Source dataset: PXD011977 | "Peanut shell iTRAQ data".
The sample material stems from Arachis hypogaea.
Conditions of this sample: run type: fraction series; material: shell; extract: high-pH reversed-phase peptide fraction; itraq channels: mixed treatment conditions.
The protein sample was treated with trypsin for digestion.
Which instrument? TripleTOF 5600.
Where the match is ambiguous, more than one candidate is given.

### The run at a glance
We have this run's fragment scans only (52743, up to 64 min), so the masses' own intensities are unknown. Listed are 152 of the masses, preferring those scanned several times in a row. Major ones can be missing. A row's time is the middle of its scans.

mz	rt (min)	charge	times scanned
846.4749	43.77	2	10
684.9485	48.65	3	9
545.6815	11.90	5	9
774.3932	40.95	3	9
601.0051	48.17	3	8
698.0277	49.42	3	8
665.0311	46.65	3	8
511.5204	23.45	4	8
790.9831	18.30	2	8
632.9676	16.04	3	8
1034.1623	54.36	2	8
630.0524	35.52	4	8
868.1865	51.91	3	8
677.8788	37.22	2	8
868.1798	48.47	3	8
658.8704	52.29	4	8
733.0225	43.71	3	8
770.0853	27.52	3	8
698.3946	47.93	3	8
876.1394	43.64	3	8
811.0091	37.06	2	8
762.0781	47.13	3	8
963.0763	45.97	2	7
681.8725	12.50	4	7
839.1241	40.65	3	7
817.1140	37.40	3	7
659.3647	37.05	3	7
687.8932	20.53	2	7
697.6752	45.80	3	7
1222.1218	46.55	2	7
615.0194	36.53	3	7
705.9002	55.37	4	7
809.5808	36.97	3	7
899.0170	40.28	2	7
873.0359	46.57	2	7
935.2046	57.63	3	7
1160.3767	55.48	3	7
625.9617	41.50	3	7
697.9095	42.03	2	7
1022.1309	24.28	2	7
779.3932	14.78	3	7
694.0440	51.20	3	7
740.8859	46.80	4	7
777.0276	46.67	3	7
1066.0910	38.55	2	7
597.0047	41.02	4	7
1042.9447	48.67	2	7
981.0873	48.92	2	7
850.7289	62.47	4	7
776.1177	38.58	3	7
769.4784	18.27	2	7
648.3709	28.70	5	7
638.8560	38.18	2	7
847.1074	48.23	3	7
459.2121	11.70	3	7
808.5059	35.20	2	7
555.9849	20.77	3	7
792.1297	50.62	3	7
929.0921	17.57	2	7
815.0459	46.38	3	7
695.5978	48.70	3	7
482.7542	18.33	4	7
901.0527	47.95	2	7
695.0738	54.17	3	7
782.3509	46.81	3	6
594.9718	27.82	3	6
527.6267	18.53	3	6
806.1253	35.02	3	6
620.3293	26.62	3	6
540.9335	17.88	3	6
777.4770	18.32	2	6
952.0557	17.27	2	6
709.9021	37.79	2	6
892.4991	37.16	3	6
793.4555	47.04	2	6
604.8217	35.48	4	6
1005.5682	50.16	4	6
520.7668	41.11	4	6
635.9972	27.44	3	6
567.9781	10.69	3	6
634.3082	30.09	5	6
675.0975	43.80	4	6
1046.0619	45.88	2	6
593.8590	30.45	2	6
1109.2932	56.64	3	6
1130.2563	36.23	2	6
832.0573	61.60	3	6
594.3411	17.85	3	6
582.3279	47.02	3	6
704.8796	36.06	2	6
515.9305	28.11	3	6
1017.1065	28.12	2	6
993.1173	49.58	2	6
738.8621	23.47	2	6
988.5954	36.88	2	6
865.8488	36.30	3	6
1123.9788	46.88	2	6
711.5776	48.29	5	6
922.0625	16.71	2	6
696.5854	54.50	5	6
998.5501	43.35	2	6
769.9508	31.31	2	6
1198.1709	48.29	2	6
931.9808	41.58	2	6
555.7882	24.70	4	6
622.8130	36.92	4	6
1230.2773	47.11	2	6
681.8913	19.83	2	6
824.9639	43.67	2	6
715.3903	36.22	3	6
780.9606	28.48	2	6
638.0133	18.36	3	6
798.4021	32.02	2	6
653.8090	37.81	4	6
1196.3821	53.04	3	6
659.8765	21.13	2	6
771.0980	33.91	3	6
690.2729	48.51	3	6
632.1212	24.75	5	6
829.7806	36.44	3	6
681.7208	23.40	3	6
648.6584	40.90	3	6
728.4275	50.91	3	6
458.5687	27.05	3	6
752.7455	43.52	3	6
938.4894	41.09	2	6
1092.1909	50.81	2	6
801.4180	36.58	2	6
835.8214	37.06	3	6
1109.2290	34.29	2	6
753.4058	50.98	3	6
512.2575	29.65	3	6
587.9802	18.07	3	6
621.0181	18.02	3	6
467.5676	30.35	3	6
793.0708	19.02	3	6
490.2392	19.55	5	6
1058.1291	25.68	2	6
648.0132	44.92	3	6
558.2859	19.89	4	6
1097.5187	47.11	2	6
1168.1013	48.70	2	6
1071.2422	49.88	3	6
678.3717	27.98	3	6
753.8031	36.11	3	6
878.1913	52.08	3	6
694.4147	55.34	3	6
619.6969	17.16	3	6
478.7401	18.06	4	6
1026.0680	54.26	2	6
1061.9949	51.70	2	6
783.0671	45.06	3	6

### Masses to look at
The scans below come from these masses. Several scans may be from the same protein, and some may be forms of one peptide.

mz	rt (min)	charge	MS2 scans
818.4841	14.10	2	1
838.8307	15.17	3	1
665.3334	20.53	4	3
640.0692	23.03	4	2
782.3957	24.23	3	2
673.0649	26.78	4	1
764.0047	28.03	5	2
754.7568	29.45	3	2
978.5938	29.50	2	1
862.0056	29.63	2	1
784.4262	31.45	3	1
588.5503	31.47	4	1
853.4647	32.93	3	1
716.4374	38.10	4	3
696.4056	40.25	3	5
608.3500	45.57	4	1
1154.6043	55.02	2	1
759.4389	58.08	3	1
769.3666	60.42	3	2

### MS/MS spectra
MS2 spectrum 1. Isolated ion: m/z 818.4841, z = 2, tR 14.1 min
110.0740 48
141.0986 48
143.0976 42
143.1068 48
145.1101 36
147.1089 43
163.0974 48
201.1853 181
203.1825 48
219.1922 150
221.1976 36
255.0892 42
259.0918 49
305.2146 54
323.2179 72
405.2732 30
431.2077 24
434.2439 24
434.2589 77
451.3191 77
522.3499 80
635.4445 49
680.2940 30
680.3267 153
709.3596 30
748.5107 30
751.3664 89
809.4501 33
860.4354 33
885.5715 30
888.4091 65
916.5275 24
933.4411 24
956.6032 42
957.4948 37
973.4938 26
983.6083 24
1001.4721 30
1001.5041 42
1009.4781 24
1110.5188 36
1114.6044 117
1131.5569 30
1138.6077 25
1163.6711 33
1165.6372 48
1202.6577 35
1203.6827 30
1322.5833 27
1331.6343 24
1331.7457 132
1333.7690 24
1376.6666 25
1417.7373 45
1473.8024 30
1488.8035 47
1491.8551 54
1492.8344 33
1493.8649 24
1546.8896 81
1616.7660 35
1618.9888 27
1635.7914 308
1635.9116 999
Putative IDs: {"[iTRAQ8plex]-EMDAHLLK[iTRAQ8plex]A": "99%"}
Protein: Bet v I/Major latex protein domain-containing protein (Ahy_B08g090121, A0A444XZI9)
Fragment matches:
522.3499: y2+
635.4445: y3+
748.5107: y4+
885.5715: y5+
956.6032: y6+
434.2589: b1+
680.3267: b3+
751.3664: b4+
888.4091: b5+
1001.5041: b6+
1114.6044: b7+
1546.8896: b8+
809.4501: p-H2O++
110.0740: imm(H)
305.2146: intact tag

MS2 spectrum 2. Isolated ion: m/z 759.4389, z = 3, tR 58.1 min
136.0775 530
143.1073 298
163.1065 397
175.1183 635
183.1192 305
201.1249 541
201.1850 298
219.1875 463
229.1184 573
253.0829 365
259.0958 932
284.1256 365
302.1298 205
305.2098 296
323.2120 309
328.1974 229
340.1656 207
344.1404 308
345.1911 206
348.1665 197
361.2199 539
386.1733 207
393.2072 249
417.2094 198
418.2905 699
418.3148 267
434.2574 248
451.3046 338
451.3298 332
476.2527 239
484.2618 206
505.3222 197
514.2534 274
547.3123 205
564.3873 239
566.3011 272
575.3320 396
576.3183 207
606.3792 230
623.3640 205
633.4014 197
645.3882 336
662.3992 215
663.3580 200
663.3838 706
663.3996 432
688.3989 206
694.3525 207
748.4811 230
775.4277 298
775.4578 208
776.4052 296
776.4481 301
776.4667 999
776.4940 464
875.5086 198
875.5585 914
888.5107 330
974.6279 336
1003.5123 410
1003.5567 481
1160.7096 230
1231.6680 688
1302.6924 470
Putative IDs: {"[iTRAQ8plex]-LSTGIVVADIDLSLVDSVR": "99%"}
Protein: CN hydrolase domain-containing protein (Ahy_B09g099521, A0A444XU14)
Fragment matches:
175.1183: y1+
361.2199: y3+
476.2527: y4+
688.3989: y6+
775.4277: y7+
888.5107: y8+
1003.5567: y9+
1231.6680: y11+
1302.6924: y12+
418.2905: b1+
505.3222: b2+
606.3792: b3+
663.3996: b4+
776.4940: b5+
875.5585: b6+
974.6279: b7+
645.3882: b4-H2O+

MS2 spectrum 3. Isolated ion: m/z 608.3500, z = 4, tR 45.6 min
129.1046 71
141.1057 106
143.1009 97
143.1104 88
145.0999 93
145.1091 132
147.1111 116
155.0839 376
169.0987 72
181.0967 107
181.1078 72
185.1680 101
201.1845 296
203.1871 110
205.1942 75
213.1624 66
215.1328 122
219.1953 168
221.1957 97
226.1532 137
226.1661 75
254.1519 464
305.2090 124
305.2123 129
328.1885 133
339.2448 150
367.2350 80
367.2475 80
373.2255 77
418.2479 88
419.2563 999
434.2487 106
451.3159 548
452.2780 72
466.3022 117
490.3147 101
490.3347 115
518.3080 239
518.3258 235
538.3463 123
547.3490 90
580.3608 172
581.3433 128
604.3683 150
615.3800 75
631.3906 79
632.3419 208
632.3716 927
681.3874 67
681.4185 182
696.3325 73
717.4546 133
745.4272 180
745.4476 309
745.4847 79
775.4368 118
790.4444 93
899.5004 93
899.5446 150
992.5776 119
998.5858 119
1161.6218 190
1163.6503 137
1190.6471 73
Putative IDs: {"[iTRAQ8plex]-NVNLPGVIVDLPTLTEK[iTRAQ8plex]": "99%"}
Protein: Pyruvate kinase (Ahy_A04g020321, A0A445DHF2)
Fragment matches:
451.3159: y1+
226.1661: y1++
580.3608: y2+
681.4185: y3+
992.5776: y6+
419.2563: b1+
518.3258: b2+
632.3716: b3+
745.4476: b4+
998.5858: b7+
490.3347: a2+
604.3683: a3+
717.4546: a4+
254.1519: PGV internal
328.1885: IVD internal
367.2350: LPGV internal
466.3022: PGVIV internal
305.2123: intact tag

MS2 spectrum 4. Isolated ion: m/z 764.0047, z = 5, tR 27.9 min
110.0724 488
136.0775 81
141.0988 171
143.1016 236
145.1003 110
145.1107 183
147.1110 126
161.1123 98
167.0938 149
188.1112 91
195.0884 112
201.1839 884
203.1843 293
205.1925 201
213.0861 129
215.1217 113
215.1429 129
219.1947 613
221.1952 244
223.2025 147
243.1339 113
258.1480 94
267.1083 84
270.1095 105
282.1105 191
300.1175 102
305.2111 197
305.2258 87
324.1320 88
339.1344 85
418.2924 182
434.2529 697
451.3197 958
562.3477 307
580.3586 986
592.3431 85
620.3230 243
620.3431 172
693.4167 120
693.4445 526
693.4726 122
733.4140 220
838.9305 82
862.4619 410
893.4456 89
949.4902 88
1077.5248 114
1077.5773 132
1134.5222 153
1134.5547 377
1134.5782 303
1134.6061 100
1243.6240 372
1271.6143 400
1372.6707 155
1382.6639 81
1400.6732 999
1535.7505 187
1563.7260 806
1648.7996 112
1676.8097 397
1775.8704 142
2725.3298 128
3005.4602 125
Putative IDs: {"[iTRAQ8plex]-EWLESQGHEYIVTDDK[iTRAQ8plex]EGPDSVLEK[iTRAQ8plex]": "99%"}
Protein: Formate dehydrogenase, mitochondrial (Ahy_A05g022553, A0A444Z225)
Fragment matches:
451.3197: y1+
580.3586: y2+
693.4445: y3+
434.2529: b1+
620.3431: b2+
733.4140: b3+
862.4619: b4+
949.4902: b5+
1134.5782: b7+
1271.6143: b8+
1400.6732: b9+
1563.7260: b10+
1676.8097: b11+
838.9305: b11++
1775.8704: b12+
2725.3298: b18+
562.3477: y2-H2O+
1382.6639: b9-H2O+
592.3431: a2+
1372.6707: a9+
167.0938: GH-CO internal
195.0884: GH internal
213.0861: PD internal
243.1339: LE internal
267.1083: HE internal
270.1095: GPD internal
300.1175: PDS internal
324.1320: GHE internal
110.0724: imm(H)
136.0775: imm(Y)
305.2111: intact tag

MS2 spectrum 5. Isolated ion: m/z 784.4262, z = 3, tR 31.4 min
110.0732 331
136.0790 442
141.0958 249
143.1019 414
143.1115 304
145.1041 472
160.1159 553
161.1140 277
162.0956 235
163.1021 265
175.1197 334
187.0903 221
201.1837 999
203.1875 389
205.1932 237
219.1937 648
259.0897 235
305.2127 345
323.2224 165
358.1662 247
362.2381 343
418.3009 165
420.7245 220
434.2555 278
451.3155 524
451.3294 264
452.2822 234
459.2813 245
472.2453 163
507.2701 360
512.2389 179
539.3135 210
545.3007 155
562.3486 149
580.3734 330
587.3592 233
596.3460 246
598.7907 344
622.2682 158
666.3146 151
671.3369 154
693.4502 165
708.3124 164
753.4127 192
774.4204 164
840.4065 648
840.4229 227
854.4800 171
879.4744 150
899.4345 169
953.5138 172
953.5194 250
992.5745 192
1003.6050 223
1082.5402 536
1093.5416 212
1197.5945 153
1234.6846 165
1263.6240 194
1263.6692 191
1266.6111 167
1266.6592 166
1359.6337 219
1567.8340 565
Putative IDs: {"[iTRAQ8plex]-GPHEDLENYLDAIEK[iTRAQ8plex]": "99%"}
Protein: Exocyst subunit Exo70 family protein (Ahy_B09g098469, A0A444XRB4)
Fragment matches:
451.3155: y1+
693.4502: y3+
992.5745: y6+
362.2381: b1+
459.2813: b2+
596.3460: b3+
840.4229: b5+
953.5138: b6+
1082.5402: b7+
598.7907: b8++
1359.6337: b9+
562.3486: y2-H2O+
110.0732: imm(H)
305.2127: intact tag

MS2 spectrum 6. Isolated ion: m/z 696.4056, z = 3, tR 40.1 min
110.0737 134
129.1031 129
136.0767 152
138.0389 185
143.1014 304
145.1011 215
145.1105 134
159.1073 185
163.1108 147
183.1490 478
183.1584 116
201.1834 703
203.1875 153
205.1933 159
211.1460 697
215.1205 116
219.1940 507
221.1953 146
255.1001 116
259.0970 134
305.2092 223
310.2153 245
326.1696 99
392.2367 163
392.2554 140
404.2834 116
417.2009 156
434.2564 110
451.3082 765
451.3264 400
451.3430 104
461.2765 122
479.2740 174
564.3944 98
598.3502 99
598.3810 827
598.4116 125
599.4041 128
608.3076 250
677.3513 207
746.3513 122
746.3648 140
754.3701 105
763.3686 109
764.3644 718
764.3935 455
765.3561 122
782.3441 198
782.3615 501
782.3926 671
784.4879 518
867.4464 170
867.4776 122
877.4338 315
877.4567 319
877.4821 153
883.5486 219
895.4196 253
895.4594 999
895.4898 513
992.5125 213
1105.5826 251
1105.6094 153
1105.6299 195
Putative IDs: {"[iTRAQ8plex]-SSESSIPLVVSVFK[iTRAQ8plex]": "99%"}
Protein: Mitochondrial glycoprotein (Ahy_A04g019605, A0A445DGA7)
Fragment matches:
451.3264: y1+
598.3810: y2+
784.4879: y4+
883.5486: y5+
392.2367: b1+
479.2740: b2+
608.3076: b3+
782.3926: b5+
895.4594: b6+
992.5125: b7+
1105.6094: b8+
677.3513: b4-H2O+
764.3644: b5-H2O+
877.4567: b6-H2O+
305.2092: intact tag

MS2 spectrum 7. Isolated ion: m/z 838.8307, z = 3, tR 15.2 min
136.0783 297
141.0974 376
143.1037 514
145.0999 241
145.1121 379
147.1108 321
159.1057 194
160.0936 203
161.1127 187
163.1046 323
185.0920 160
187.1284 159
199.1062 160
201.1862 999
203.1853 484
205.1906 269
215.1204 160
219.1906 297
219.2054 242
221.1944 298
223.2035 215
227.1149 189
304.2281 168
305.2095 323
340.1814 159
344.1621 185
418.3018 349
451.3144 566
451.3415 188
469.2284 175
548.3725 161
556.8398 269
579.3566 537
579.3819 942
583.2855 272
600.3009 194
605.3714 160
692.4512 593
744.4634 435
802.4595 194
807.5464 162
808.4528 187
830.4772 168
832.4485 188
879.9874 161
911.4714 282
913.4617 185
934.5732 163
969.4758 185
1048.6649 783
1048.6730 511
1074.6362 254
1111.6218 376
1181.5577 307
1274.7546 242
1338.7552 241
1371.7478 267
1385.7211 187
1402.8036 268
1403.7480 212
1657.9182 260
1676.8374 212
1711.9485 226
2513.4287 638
Putative IDs: {"[iTRAQ8plex]-LK[iTRAQ8plex]M[Oxidation]DPELENQIGAK[iTRAQ8plex]": "99%"}
Protein: Formate dehydrogenase, mitochondrial (Ahy_A05g022553, A0A444Z225)
Fragment matches:
579.3819: y3+
934.5732: y6+
1402.8036: y10+
418.3018: b1+
556.8398: b4++
605.3714: b5++
1338.7552: b6+
1048.6730: b4-CH4SO+

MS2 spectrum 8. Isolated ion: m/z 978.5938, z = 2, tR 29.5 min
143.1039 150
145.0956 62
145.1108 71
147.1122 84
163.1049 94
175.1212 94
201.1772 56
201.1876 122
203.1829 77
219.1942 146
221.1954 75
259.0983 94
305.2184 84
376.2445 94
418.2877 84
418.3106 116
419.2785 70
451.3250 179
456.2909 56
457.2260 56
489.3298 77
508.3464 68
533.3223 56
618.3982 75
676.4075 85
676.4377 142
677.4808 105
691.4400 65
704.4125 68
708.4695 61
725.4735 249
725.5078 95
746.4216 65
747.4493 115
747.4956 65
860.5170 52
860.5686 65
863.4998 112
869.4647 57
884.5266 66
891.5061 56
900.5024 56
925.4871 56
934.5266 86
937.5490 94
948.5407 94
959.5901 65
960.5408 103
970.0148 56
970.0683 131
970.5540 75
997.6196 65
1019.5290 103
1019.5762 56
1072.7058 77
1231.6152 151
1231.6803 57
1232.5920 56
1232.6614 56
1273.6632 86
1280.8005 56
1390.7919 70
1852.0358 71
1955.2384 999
Putative IDs: {"[iTRAQ8plex]-LSIEIVIHAPAGK[iTRAQ8plex]": "90%"}
Protein: Bet v I/Major latex protein domain-containing protein (Ahy_B08g090121, A0A444XZI9)
Fragment matches:
451.3250: y1+
508.3464: y2+
676.4377: y4+
884.5266: y6+
997.6196: y7+
747.4493: b4+
1072.7058: b7+
1280.8005: b9+
305.2184: intact tag

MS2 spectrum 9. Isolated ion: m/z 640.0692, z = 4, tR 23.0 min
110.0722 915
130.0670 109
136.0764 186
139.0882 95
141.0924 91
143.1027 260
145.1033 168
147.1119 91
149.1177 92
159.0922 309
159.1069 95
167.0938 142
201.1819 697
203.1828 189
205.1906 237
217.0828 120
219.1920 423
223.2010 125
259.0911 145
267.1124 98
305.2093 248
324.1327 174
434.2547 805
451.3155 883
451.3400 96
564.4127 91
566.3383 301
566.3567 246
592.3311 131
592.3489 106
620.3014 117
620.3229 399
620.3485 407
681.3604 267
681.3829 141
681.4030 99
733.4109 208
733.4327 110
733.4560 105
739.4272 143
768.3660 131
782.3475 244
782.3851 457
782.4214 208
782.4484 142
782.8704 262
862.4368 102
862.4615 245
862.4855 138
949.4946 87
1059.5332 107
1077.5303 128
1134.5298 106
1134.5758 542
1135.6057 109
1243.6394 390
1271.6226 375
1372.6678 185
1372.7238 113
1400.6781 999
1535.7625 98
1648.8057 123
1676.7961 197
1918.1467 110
Against scan 4, the neutral mass is about 1258.74 Da lighter. Recurring here: scan 4's b3+, b4+, b5+, b7+, b8+, b9+, b11+ and y1+.
Putative IDs: {"[iTRAQ8plex]-EWLESQGHEYIVTDDK[iTRAQ8plex]": "99%"}
Protein: Formate dehydrogenase, mitochondrial (Ahy_A05g022553, A0A444Z225)
Fragment matches:
451.3155: y1+
566.3383: y2+
681.3829: y3+
782.4214: y4+
434.2547: b1+
620.3229: b2+
733.4109: b3+
862.4615: b4+
949.4946: b5+
1077.5303: b6+
1134.5758: b7+
1271.6226: b8+
1400.6781: b9+
782.3851: b10++
1676.7961: b11+
1059.5332: b6-H2O+
592.3311: a2+
1243.6394: a8+
217.0828: ES internal
324.1327: GHE internal
110.0722: imm(H)
136.0764: imm(Y)
159.0922: imm(W)

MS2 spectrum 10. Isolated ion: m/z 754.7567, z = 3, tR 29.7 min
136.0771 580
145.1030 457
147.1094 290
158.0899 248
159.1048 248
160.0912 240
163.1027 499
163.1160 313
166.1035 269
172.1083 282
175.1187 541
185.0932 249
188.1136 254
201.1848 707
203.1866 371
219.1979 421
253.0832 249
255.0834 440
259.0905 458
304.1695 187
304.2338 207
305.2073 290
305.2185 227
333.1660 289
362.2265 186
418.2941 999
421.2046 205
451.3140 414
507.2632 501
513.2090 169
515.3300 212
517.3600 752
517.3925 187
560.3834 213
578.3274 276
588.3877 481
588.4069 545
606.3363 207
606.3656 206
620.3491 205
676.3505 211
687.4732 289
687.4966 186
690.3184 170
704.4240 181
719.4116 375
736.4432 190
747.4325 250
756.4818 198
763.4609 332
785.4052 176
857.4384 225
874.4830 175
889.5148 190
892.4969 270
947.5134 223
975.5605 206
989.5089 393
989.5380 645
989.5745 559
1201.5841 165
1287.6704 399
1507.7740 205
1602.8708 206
Putative IDs: {"[iTRAQ8plex]-IVAVSNSPSNPETFQIVR": "99%"}
Protein: Uncharacterized protein (Ahy_A05g021729, A0A445CY69)
Fragment matches:
175.1187: y1+
515.3300: y4+
763.4609: y6+
892.4969: y7+
989.5380: y8+
1287.6704: y11+
418.2941: b1+
517.3600: b2+
588.4069: b3+
687.4732: b4+
975.5605: b7+
158.0899: y1-NH3+
874.4830: y7-H2O+
756.4818: b5-H2O+

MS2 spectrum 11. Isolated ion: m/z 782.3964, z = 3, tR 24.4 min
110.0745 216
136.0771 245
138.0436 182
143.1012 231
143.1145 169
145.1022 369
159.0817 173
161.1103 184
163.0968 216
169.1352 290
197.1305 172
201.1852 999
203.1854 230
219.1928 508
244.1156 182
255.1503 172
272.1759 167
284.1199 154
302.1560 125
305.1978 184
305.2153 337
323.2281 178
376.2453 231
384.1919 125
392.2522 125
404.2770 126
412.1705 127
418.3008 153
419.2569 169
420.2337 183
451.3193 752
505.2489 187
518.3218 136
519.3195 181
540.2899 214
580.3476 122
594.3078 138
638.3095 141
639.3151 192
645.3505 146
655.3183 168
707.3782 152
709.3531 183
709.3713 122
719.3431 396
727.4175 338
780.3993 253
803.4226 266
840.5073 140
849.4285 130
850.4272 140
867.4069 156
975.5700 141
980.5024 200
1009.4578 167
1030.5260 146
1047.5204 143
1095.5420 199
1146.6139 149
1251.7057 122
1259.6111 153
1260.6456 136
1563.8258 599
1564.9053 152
Putative IDs: {"[iTRAQ8plex]-AM[Oxidation]DAASINPGEQIFEK[iTRAQ8plex]": "99%"}
Protein: Phosphotransferase (Ahy_B06g079825, A0A444YG84)
Fragment matches:
451.3193: y1+
727.4175: y3+
840.5073: y4+
1251.7057: y8+
376.2453: b1+
638.3095: b3+
709.3531: b4+
780.3993: b5+
867.4069: b6+
980.5024: b7+
645.3505: b4-CH4SO+
803.4226: b6-CH4SO+

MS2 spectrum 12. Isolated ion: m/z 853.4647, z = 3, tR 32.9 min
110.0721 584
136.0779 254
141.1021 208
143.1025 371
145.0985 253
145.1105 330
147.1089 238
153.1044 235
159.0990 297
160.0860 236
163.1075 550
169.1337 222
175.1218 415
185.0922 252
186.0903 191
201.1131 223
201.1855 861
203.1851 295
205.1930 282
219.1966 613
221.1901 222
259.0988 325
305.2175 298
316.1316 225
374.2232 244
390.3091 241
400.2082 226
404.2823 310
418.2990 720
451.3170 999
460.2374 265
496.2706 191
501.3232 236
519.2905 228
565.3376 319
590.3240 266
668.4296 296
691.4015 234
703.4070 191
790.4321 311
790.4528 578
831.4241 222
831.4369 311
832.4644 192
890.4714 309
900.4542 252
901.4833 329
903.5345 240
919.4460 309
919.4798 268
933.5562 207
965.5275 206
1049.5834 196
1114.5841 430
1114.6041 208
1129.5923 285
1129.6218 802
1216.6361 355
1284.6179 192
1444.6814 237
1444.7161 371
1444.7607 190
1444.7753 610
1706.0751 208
Putative IDs: {"[iTRAQ8plex]-IM[Oxidation]EHSPVPMSPLESLASSAVR": "99%"}
Protein: Pyruvate kinase (Ahy_A04g020321, A0A445DHF2)
Fragment matches:
175.1218: y1+
519.2905: y5+
590.3240: y6+
703.4070: y7+
790.4321: y8+
919.4798: y9+
460.2374: y9++
1129.6218: y11+
1216.6361: y12+
1444.7607: y14+
418.2990: b1+
565.3376: b2+
831.4369: b4+
1114.5841: b7+
901.4833: y9-H2O+
900.4542: b5-H2O+
919.4460: b14-H2O++
390.3091: a1+
316.1316: PMS internal
110.0721: imm(H)

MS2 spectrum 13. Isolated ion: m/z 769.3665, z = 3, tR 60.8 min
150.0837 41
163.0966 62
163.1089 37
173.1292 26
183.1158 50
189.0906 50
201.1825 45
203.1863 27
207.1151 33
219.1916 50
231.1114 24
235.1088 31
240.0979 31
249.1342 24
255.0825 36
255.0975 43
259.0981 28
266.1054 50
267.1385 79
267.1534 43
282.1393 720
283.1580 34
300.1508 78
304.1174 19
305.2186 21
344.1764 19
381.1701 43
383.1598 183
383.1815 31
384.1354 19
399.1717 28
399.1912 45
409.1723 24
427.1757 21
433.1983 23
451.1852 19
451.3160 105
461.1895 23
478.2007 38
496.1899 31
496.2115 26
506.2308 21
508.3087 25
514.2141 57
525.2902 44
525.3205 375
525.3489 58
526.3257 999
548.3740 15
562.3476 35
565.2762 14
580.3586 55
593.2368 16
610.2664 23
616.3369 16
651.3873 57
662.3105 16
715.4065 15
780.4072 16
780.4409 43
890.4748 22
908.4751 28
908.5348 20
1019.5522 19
Putative IDs: unassigned

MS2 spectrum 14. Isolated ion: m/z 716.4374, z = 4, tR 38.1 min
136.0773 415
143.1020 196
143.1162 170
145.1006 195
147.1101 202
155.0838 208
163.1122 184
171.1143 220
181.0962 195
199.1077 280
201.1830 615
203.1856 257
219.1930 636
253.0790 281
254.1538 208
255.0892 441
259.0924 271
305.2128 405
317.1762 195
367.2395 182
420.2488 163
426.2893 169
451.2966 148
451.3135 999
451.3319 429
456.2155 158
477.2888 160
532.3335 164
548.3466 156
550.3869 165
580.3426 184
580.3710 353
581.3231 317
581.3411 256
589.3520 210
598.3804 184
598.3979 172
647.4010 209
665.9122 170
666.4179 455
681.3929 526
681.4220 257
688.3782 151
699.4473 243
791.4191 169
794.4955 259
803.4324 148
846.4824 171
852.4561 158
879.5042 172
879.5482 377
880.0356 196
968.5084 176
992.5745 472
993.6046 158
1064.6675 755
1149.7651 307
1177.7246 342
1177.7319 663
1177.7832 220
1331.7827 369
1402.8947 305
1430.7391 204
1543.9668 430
Compared with scan 3, the neutral mass is about 432.35 Da heavier. The peaks in common include that scan's y1+, y2+, y3+ and y6+.
Putative IDs: {"[iTRAQ8plex]-K[iTRAQ8plex]NVNLPGVIVDLPTLTEK[iTRAQ8plex]": "99%"}
Protein: Pyruvate kinase (Ahy_A04g020321, A0A445DHF2)
Fragment matches:
451.3135: y1+
580.3710: y2+
681.4220: y3+
794.4955: y4+
992.5745: y6+
426.2893: b2++
1064.6675: b4+
1177.7319: b5+
666.4179: b7++
1543.9668: b9+
879.5482: b11++
1149.7651: a5+
305.2128: intact tag

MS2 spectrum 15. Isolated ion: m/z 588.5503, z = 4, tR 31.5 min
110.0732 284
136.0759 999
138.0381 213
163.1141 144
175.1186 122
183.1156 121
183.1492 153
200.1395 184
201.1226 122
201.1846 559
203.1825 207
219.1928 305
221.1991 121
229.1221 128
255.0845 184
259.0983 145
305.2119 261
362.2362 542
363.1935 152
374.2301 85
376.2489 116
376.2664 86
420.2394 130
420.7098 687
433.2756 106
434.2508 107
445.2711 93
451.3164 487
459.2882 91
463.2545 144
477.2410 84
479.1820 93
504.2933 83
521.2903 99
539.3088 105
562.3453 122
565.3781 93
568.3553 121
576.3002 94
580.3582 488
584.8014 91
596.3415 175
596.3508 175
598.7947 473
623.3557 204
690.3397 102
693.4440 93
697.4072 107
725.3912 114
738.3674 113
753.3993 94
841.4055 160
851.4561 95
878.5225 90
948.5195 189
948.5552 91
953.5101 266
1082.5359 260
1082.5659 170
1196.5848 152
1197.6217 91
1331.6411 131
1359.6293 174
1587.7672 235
The same neutral mass as scan 5, in a different charge state and at about the same time. Recurring here: scan 5's b2+, b3+, b6+, b7+, b8++, b9+, y1+ and y3+.
Putative IDs: {"[iTRAQ8plex]-GPHEDLENYLDAIEK[iTRAQ8plex]": "99%"}
Protein: Exocyst subunit Exo70 family protein (Ahy_B09g098469, A0A444XRB4)
Fragment matches:
451.3164: y1+
580.3582: y2+
693.4440: y3+
362.2362: b1+
459.2882: b2+
596.3415: b3+
725.3912: b4+
363.1935: b4++
420.7098: b5++
953.5101: b6+
1082.5359: b7+
1196.5848: b8+
598.7947: b8++
1359.6293: b9+
1587.7672: b11+
562.3453: y2-H2O+
374.2301: y4-NH3++
568.3553: a3+
110.0732: imm(H)
136.0759: imm(Y)
305.2119: intact tag

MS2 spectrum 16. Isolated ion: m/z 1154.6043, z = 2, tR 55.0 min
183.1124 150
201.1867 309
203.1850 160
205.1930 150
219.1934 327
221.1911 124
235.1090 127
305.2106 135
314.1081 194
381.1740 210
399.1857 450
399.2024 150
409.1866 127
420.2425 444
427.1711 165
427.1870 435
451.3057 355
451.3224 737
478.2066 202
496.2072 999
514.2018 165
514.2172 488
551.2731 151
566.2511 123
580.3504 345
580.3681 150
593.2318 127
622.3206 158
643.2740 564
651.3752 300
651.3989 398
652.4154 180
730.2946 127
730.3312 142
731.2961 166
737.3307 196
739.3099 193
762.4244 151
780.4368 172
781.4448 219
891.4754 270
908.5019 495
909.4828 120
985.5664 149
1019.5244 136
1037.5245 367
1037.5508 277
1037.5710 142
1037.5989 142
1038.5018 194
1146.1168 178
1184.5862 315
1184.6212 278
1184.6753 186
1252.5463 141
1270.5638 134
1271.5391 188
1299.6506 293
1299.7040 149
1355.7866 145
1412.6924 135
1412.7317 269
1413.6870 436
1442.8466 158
Putative IDs: {"[iTRAQ8plex]-DMADESSIAVAVNNLVSLR": "90%"}
Protein: Signal recognition particle subunit SRP72 (Ahy_A03g010195, A0A445DLY7)
Fragment matches:
985.5664: y9+
1355.7866: y13+
1442.8466: y14+
420.2425: b1+
551.2731: b2+
622.3206: b3+
737.3307: b4+
1146.1168: p-NH3++
305.2106: intact tag

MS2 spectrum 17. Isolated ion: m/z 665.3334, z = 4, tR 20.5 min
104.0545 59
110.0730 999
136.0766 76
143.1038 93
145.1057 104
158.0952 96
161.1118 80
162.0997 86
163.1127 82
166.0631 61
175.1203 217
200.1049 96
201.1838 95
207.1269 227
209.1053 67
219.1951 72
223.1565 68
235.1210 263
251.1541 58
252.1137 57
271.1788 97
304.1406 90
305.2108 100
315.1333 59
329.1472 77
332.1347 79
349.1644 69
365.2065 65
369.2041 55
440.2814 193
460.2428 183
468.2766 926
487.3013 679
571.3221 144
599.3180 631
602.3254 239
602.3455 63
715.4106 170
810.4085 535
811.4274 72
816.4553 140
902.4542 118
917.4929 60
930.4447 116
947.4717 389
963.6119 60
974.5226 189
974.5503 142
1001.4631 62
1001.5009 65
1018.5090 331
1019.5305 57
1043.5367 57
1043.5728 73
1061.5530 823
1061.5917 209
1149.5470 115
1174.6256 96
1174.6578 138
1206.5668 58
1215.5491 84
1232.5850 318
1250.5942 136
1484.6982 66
Putative IDs: {"[iTRAQ8plex]-YMPNHAMTPHISGTTIDAQLR": "99%"}
Protein: Formate dehydrogenase, mitochondrial (Ahy_A05g022553, A0A444Z225)
Fragment matches:
175.1203: y1+
487.3013: y4+
602.3254: y5+
715.4106: y6+
816.4553: y7+
917.4929: y8+
974.5226: y9+
1061.5530: y10+
1174.6578: y11+
468.2766: b1+
599.3180: b2+
810.4085: b4+
947.4717: b5+
1018.5090: b6+
1149.5470: b7+
1250.5942: b8+
1484.6982: b10+
158.0952: y1-NH3+
271.1788: y2-NH3+
1043.5367: y10-H2O+
930.4447: b5-NH3+
1001.4631: b6-NH3+
1232.5850: b8-H2O+
440.2814: a1+
571.3221: a2+
200.1049: AQ internal
209.1053: HA internal
235.1210: PH internal
349.1644: PNH internal
104.0545: imm(M)
110.0730: imm(H)
136.0766: imm(Y)
305.2108: intact tag

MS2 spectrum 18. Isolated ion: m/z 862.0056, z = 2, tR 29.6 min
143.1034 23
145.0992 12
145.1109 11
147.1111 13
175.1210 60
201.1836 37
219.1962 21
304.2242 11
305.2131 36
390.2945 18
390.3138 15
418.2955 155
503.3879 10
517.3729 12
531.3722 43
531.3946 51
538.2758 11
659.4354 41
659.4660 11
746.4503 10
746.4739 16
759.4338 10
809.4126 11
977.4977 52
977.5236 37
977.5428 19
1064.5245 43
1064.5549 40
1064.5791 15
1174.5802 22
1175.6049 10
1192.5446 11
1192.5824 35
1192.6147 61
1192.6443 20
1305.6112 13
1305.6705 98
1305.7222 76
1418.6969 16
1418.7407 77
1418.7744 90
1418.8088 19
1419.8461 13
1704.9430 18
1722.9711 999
Putative IDs: {"[iTRAQ8plex]-LIQSPAGTLTFDR": "99%"}
Protein: Purple acid phosphatase (Ahy_B03g062693, A0A444ZV18)
Fragment matches:
175.1210: y1+
809.4126: y7+
977.4977: y9+
1064.5245: y10+
1192.5824: y11+
1305.6705: y12+
418.2955: b1+
531.3722: b2+
659.4354: b3+
746.4739: b4+
1174.5802: y11-H2O+
390.2945: a1+
503.3879: a2+
305.2131: intact tag

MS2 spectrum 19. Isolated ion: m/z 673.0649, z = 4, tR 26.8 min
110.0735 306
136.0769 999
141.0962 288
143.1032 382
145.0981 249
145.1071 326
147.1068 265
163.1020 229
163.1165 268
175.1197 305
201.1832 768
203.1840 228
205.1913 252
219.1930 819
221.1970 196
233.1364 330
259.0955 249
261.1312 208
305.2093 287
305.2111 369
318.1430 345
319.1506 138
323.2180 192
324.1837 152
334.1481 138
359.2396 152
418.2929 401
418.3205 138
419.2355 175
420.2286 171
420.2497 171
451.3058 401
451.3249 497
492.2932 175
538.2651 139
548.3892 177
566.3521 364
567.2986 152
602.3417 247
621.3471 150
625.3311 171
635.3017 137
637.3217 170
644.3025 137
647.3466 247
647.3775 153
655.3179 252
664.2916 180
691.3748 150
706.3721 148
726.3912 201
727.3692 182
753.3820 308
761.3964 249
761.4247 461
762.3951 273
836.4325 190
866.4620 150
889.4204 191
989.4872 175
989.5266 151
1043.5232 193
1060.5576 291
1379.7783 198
Putative IDs: {"[iTRAQ8plex]-INDNVEAPYGYMEYC[Carbamidomethyl]DK[iTRAQ8plex]": "90%"}
Protein: a variant or close relative of Bet v I/Major latex protein domain-containing protein (Ahy_B08g090121, A0A444XZI9)
Fragment matches:
451.3249: y1+
566.3521: y2+
726.3912: y3+
418.2929: b1+
647.3775: b3+
761.3964: b4+
989.5266: b6+
1060.5576: b7+
1043.5232: b7-NH3+
136.0769: imm(Y)

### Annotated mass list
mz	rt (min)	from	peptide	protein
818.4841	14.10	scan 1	[iTRAQ8plex]-EMDAHLLK[iTRAQ8plex]A	Bet v I/Major latex protein domain-containing protein (A0A444XZI9)
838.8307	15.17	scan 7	[iTRAQ8plex]-LK[iTRAQ8plex]M[Oxidation]DPELENQIGAK[iTRAQ8plex]	Formate dehydrogenase, mitochondrial (A0A444Z225)
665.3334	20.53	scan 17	[iTRAQ8plex]-YMPNHAMTPHISGTTIDAQLR	Formate dehydrogenase, mitochondrial (A0A444Z225)
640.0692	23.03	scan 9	[iTRAQ8plex]-EWLESQGHEYIVTDDK[iTRAQ8plex]	Formate dehydrogenase, mitochondrial (A0A444Z225)
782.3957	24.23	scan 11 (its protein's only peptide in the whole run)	[iTRAQ8plex]-AM[Oxidation]DAASINPGEQIFEK[iTRAQ8plex]	Phosphotransferase (A0A444YG84) (rests on one peptide)
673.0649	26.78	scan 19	[iTRAQ8plex]-INDNVEAPYGYMEYC[Carbamidomethyl]DK[iTRAQ8plex]	a variant or close relative of Bet v I/Major latex protein domain-containing protein (A0A444XZI9)
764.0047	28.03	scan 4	[iTRAQ8plex]-EWLESQGHEYIVTDDK[iTRAQ8plex]EGPDSVLEK[iTRAQ8plex]	Formate dehydrogenase, mitochondrial (A0A444Z225)
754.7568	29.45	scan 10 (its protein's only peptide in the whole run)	[iTRAQ8plex]-IVAVSNSPSNPETFQIVR	Uncharacterized protein (A0A445CY69) (rests on one peptide)
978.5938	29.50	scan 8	[iTRAQ8plex]-LSIEIVIHAPAGK[iTRAQ8plex]	Bet v I/Major latex protein domain-containing protein (A0A444XZI9)
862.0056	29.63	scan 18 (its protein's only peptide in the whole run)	[iTRAQ8plex]-LIQSPAGTLTFDR	Purple acid phosphatase (A0A444ZV18) (rests on one peptide)
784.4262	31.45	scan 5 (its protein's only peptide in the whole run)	[iTRAQ8plex]-GPHEDLENYLDAIEK[iTRAQ8plex]	Exocyst subunit Exo70 family protein (A0A444XRB4) (rests on one peptide)
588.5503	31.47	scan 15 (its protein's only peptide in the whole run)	[iTRAQ8plex]-GPHEDLENYLDAIEK[iTRAQ8plex]	Exocyst subunit Exo70 family protein (A0A444XRB4) (rests on one peptide)
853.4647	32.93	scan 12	[iTRAQ8plex]-IM[Oxidation]EHSPVPMSPLESLASSAVR	Pyruvate kinase (A0A445DHF2)
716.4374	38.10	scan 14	[iTRAQ8plex]-K[iTRAQ8plex]NVNLPGVIVDLPTLTEK[iTRAQ8plex]	Pyruvate kinase (A0A445DHF2)
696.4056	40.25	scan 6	[iTRAQ8plex]-SSESSIPLVVSVFK[iTRAQ8plex]	Mitochondrial glycoprotein (A0A445DGA7)
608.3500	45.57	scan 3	[iTRAQ8plex]-NVNLPGVIVDLPTLTEK[iTRAQ8plex]	Pyruvate kinase (A0A445DHF2)
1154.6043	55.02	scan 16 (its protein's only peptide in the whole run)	[iTRAQ8plex]-DMADESSIAVAVNNLVSLR	Signal recognition particle subunit SRP72 (A0A445DLY7) (rests on one peptide)
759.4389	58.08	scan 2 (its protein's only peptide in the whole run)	[iTRAQ8plex]-LSTGIVVADIDLSLVDSVR	CN hydrolase domain-containing protein (A0A444XU14) (rests on one peptide)
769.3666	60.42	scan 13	unlabelled	-

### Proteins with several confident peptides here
- Scans 1, 8 and 19: 3 peptides of Bet v I/Major latex protein domain-containing protein (Ahy_B08g090121, A0A444XZI9) or of its close relatives.
- Scans 3, 12 and 14: 3 peptides of Pyruvate kinase (Ahy_A04g020321, A0A445DHF2). These scans cover residues 173-190 and 365-385 of its 507 residues.
- Scans 4, 7, 9 and 17: 4 peptides of Formate dehydrogenase, mitochondrial (Ahy_A05g022553, A0A444Z225). These scans cover residues 66-90, 228-241 and 328-348 of its 383 residues.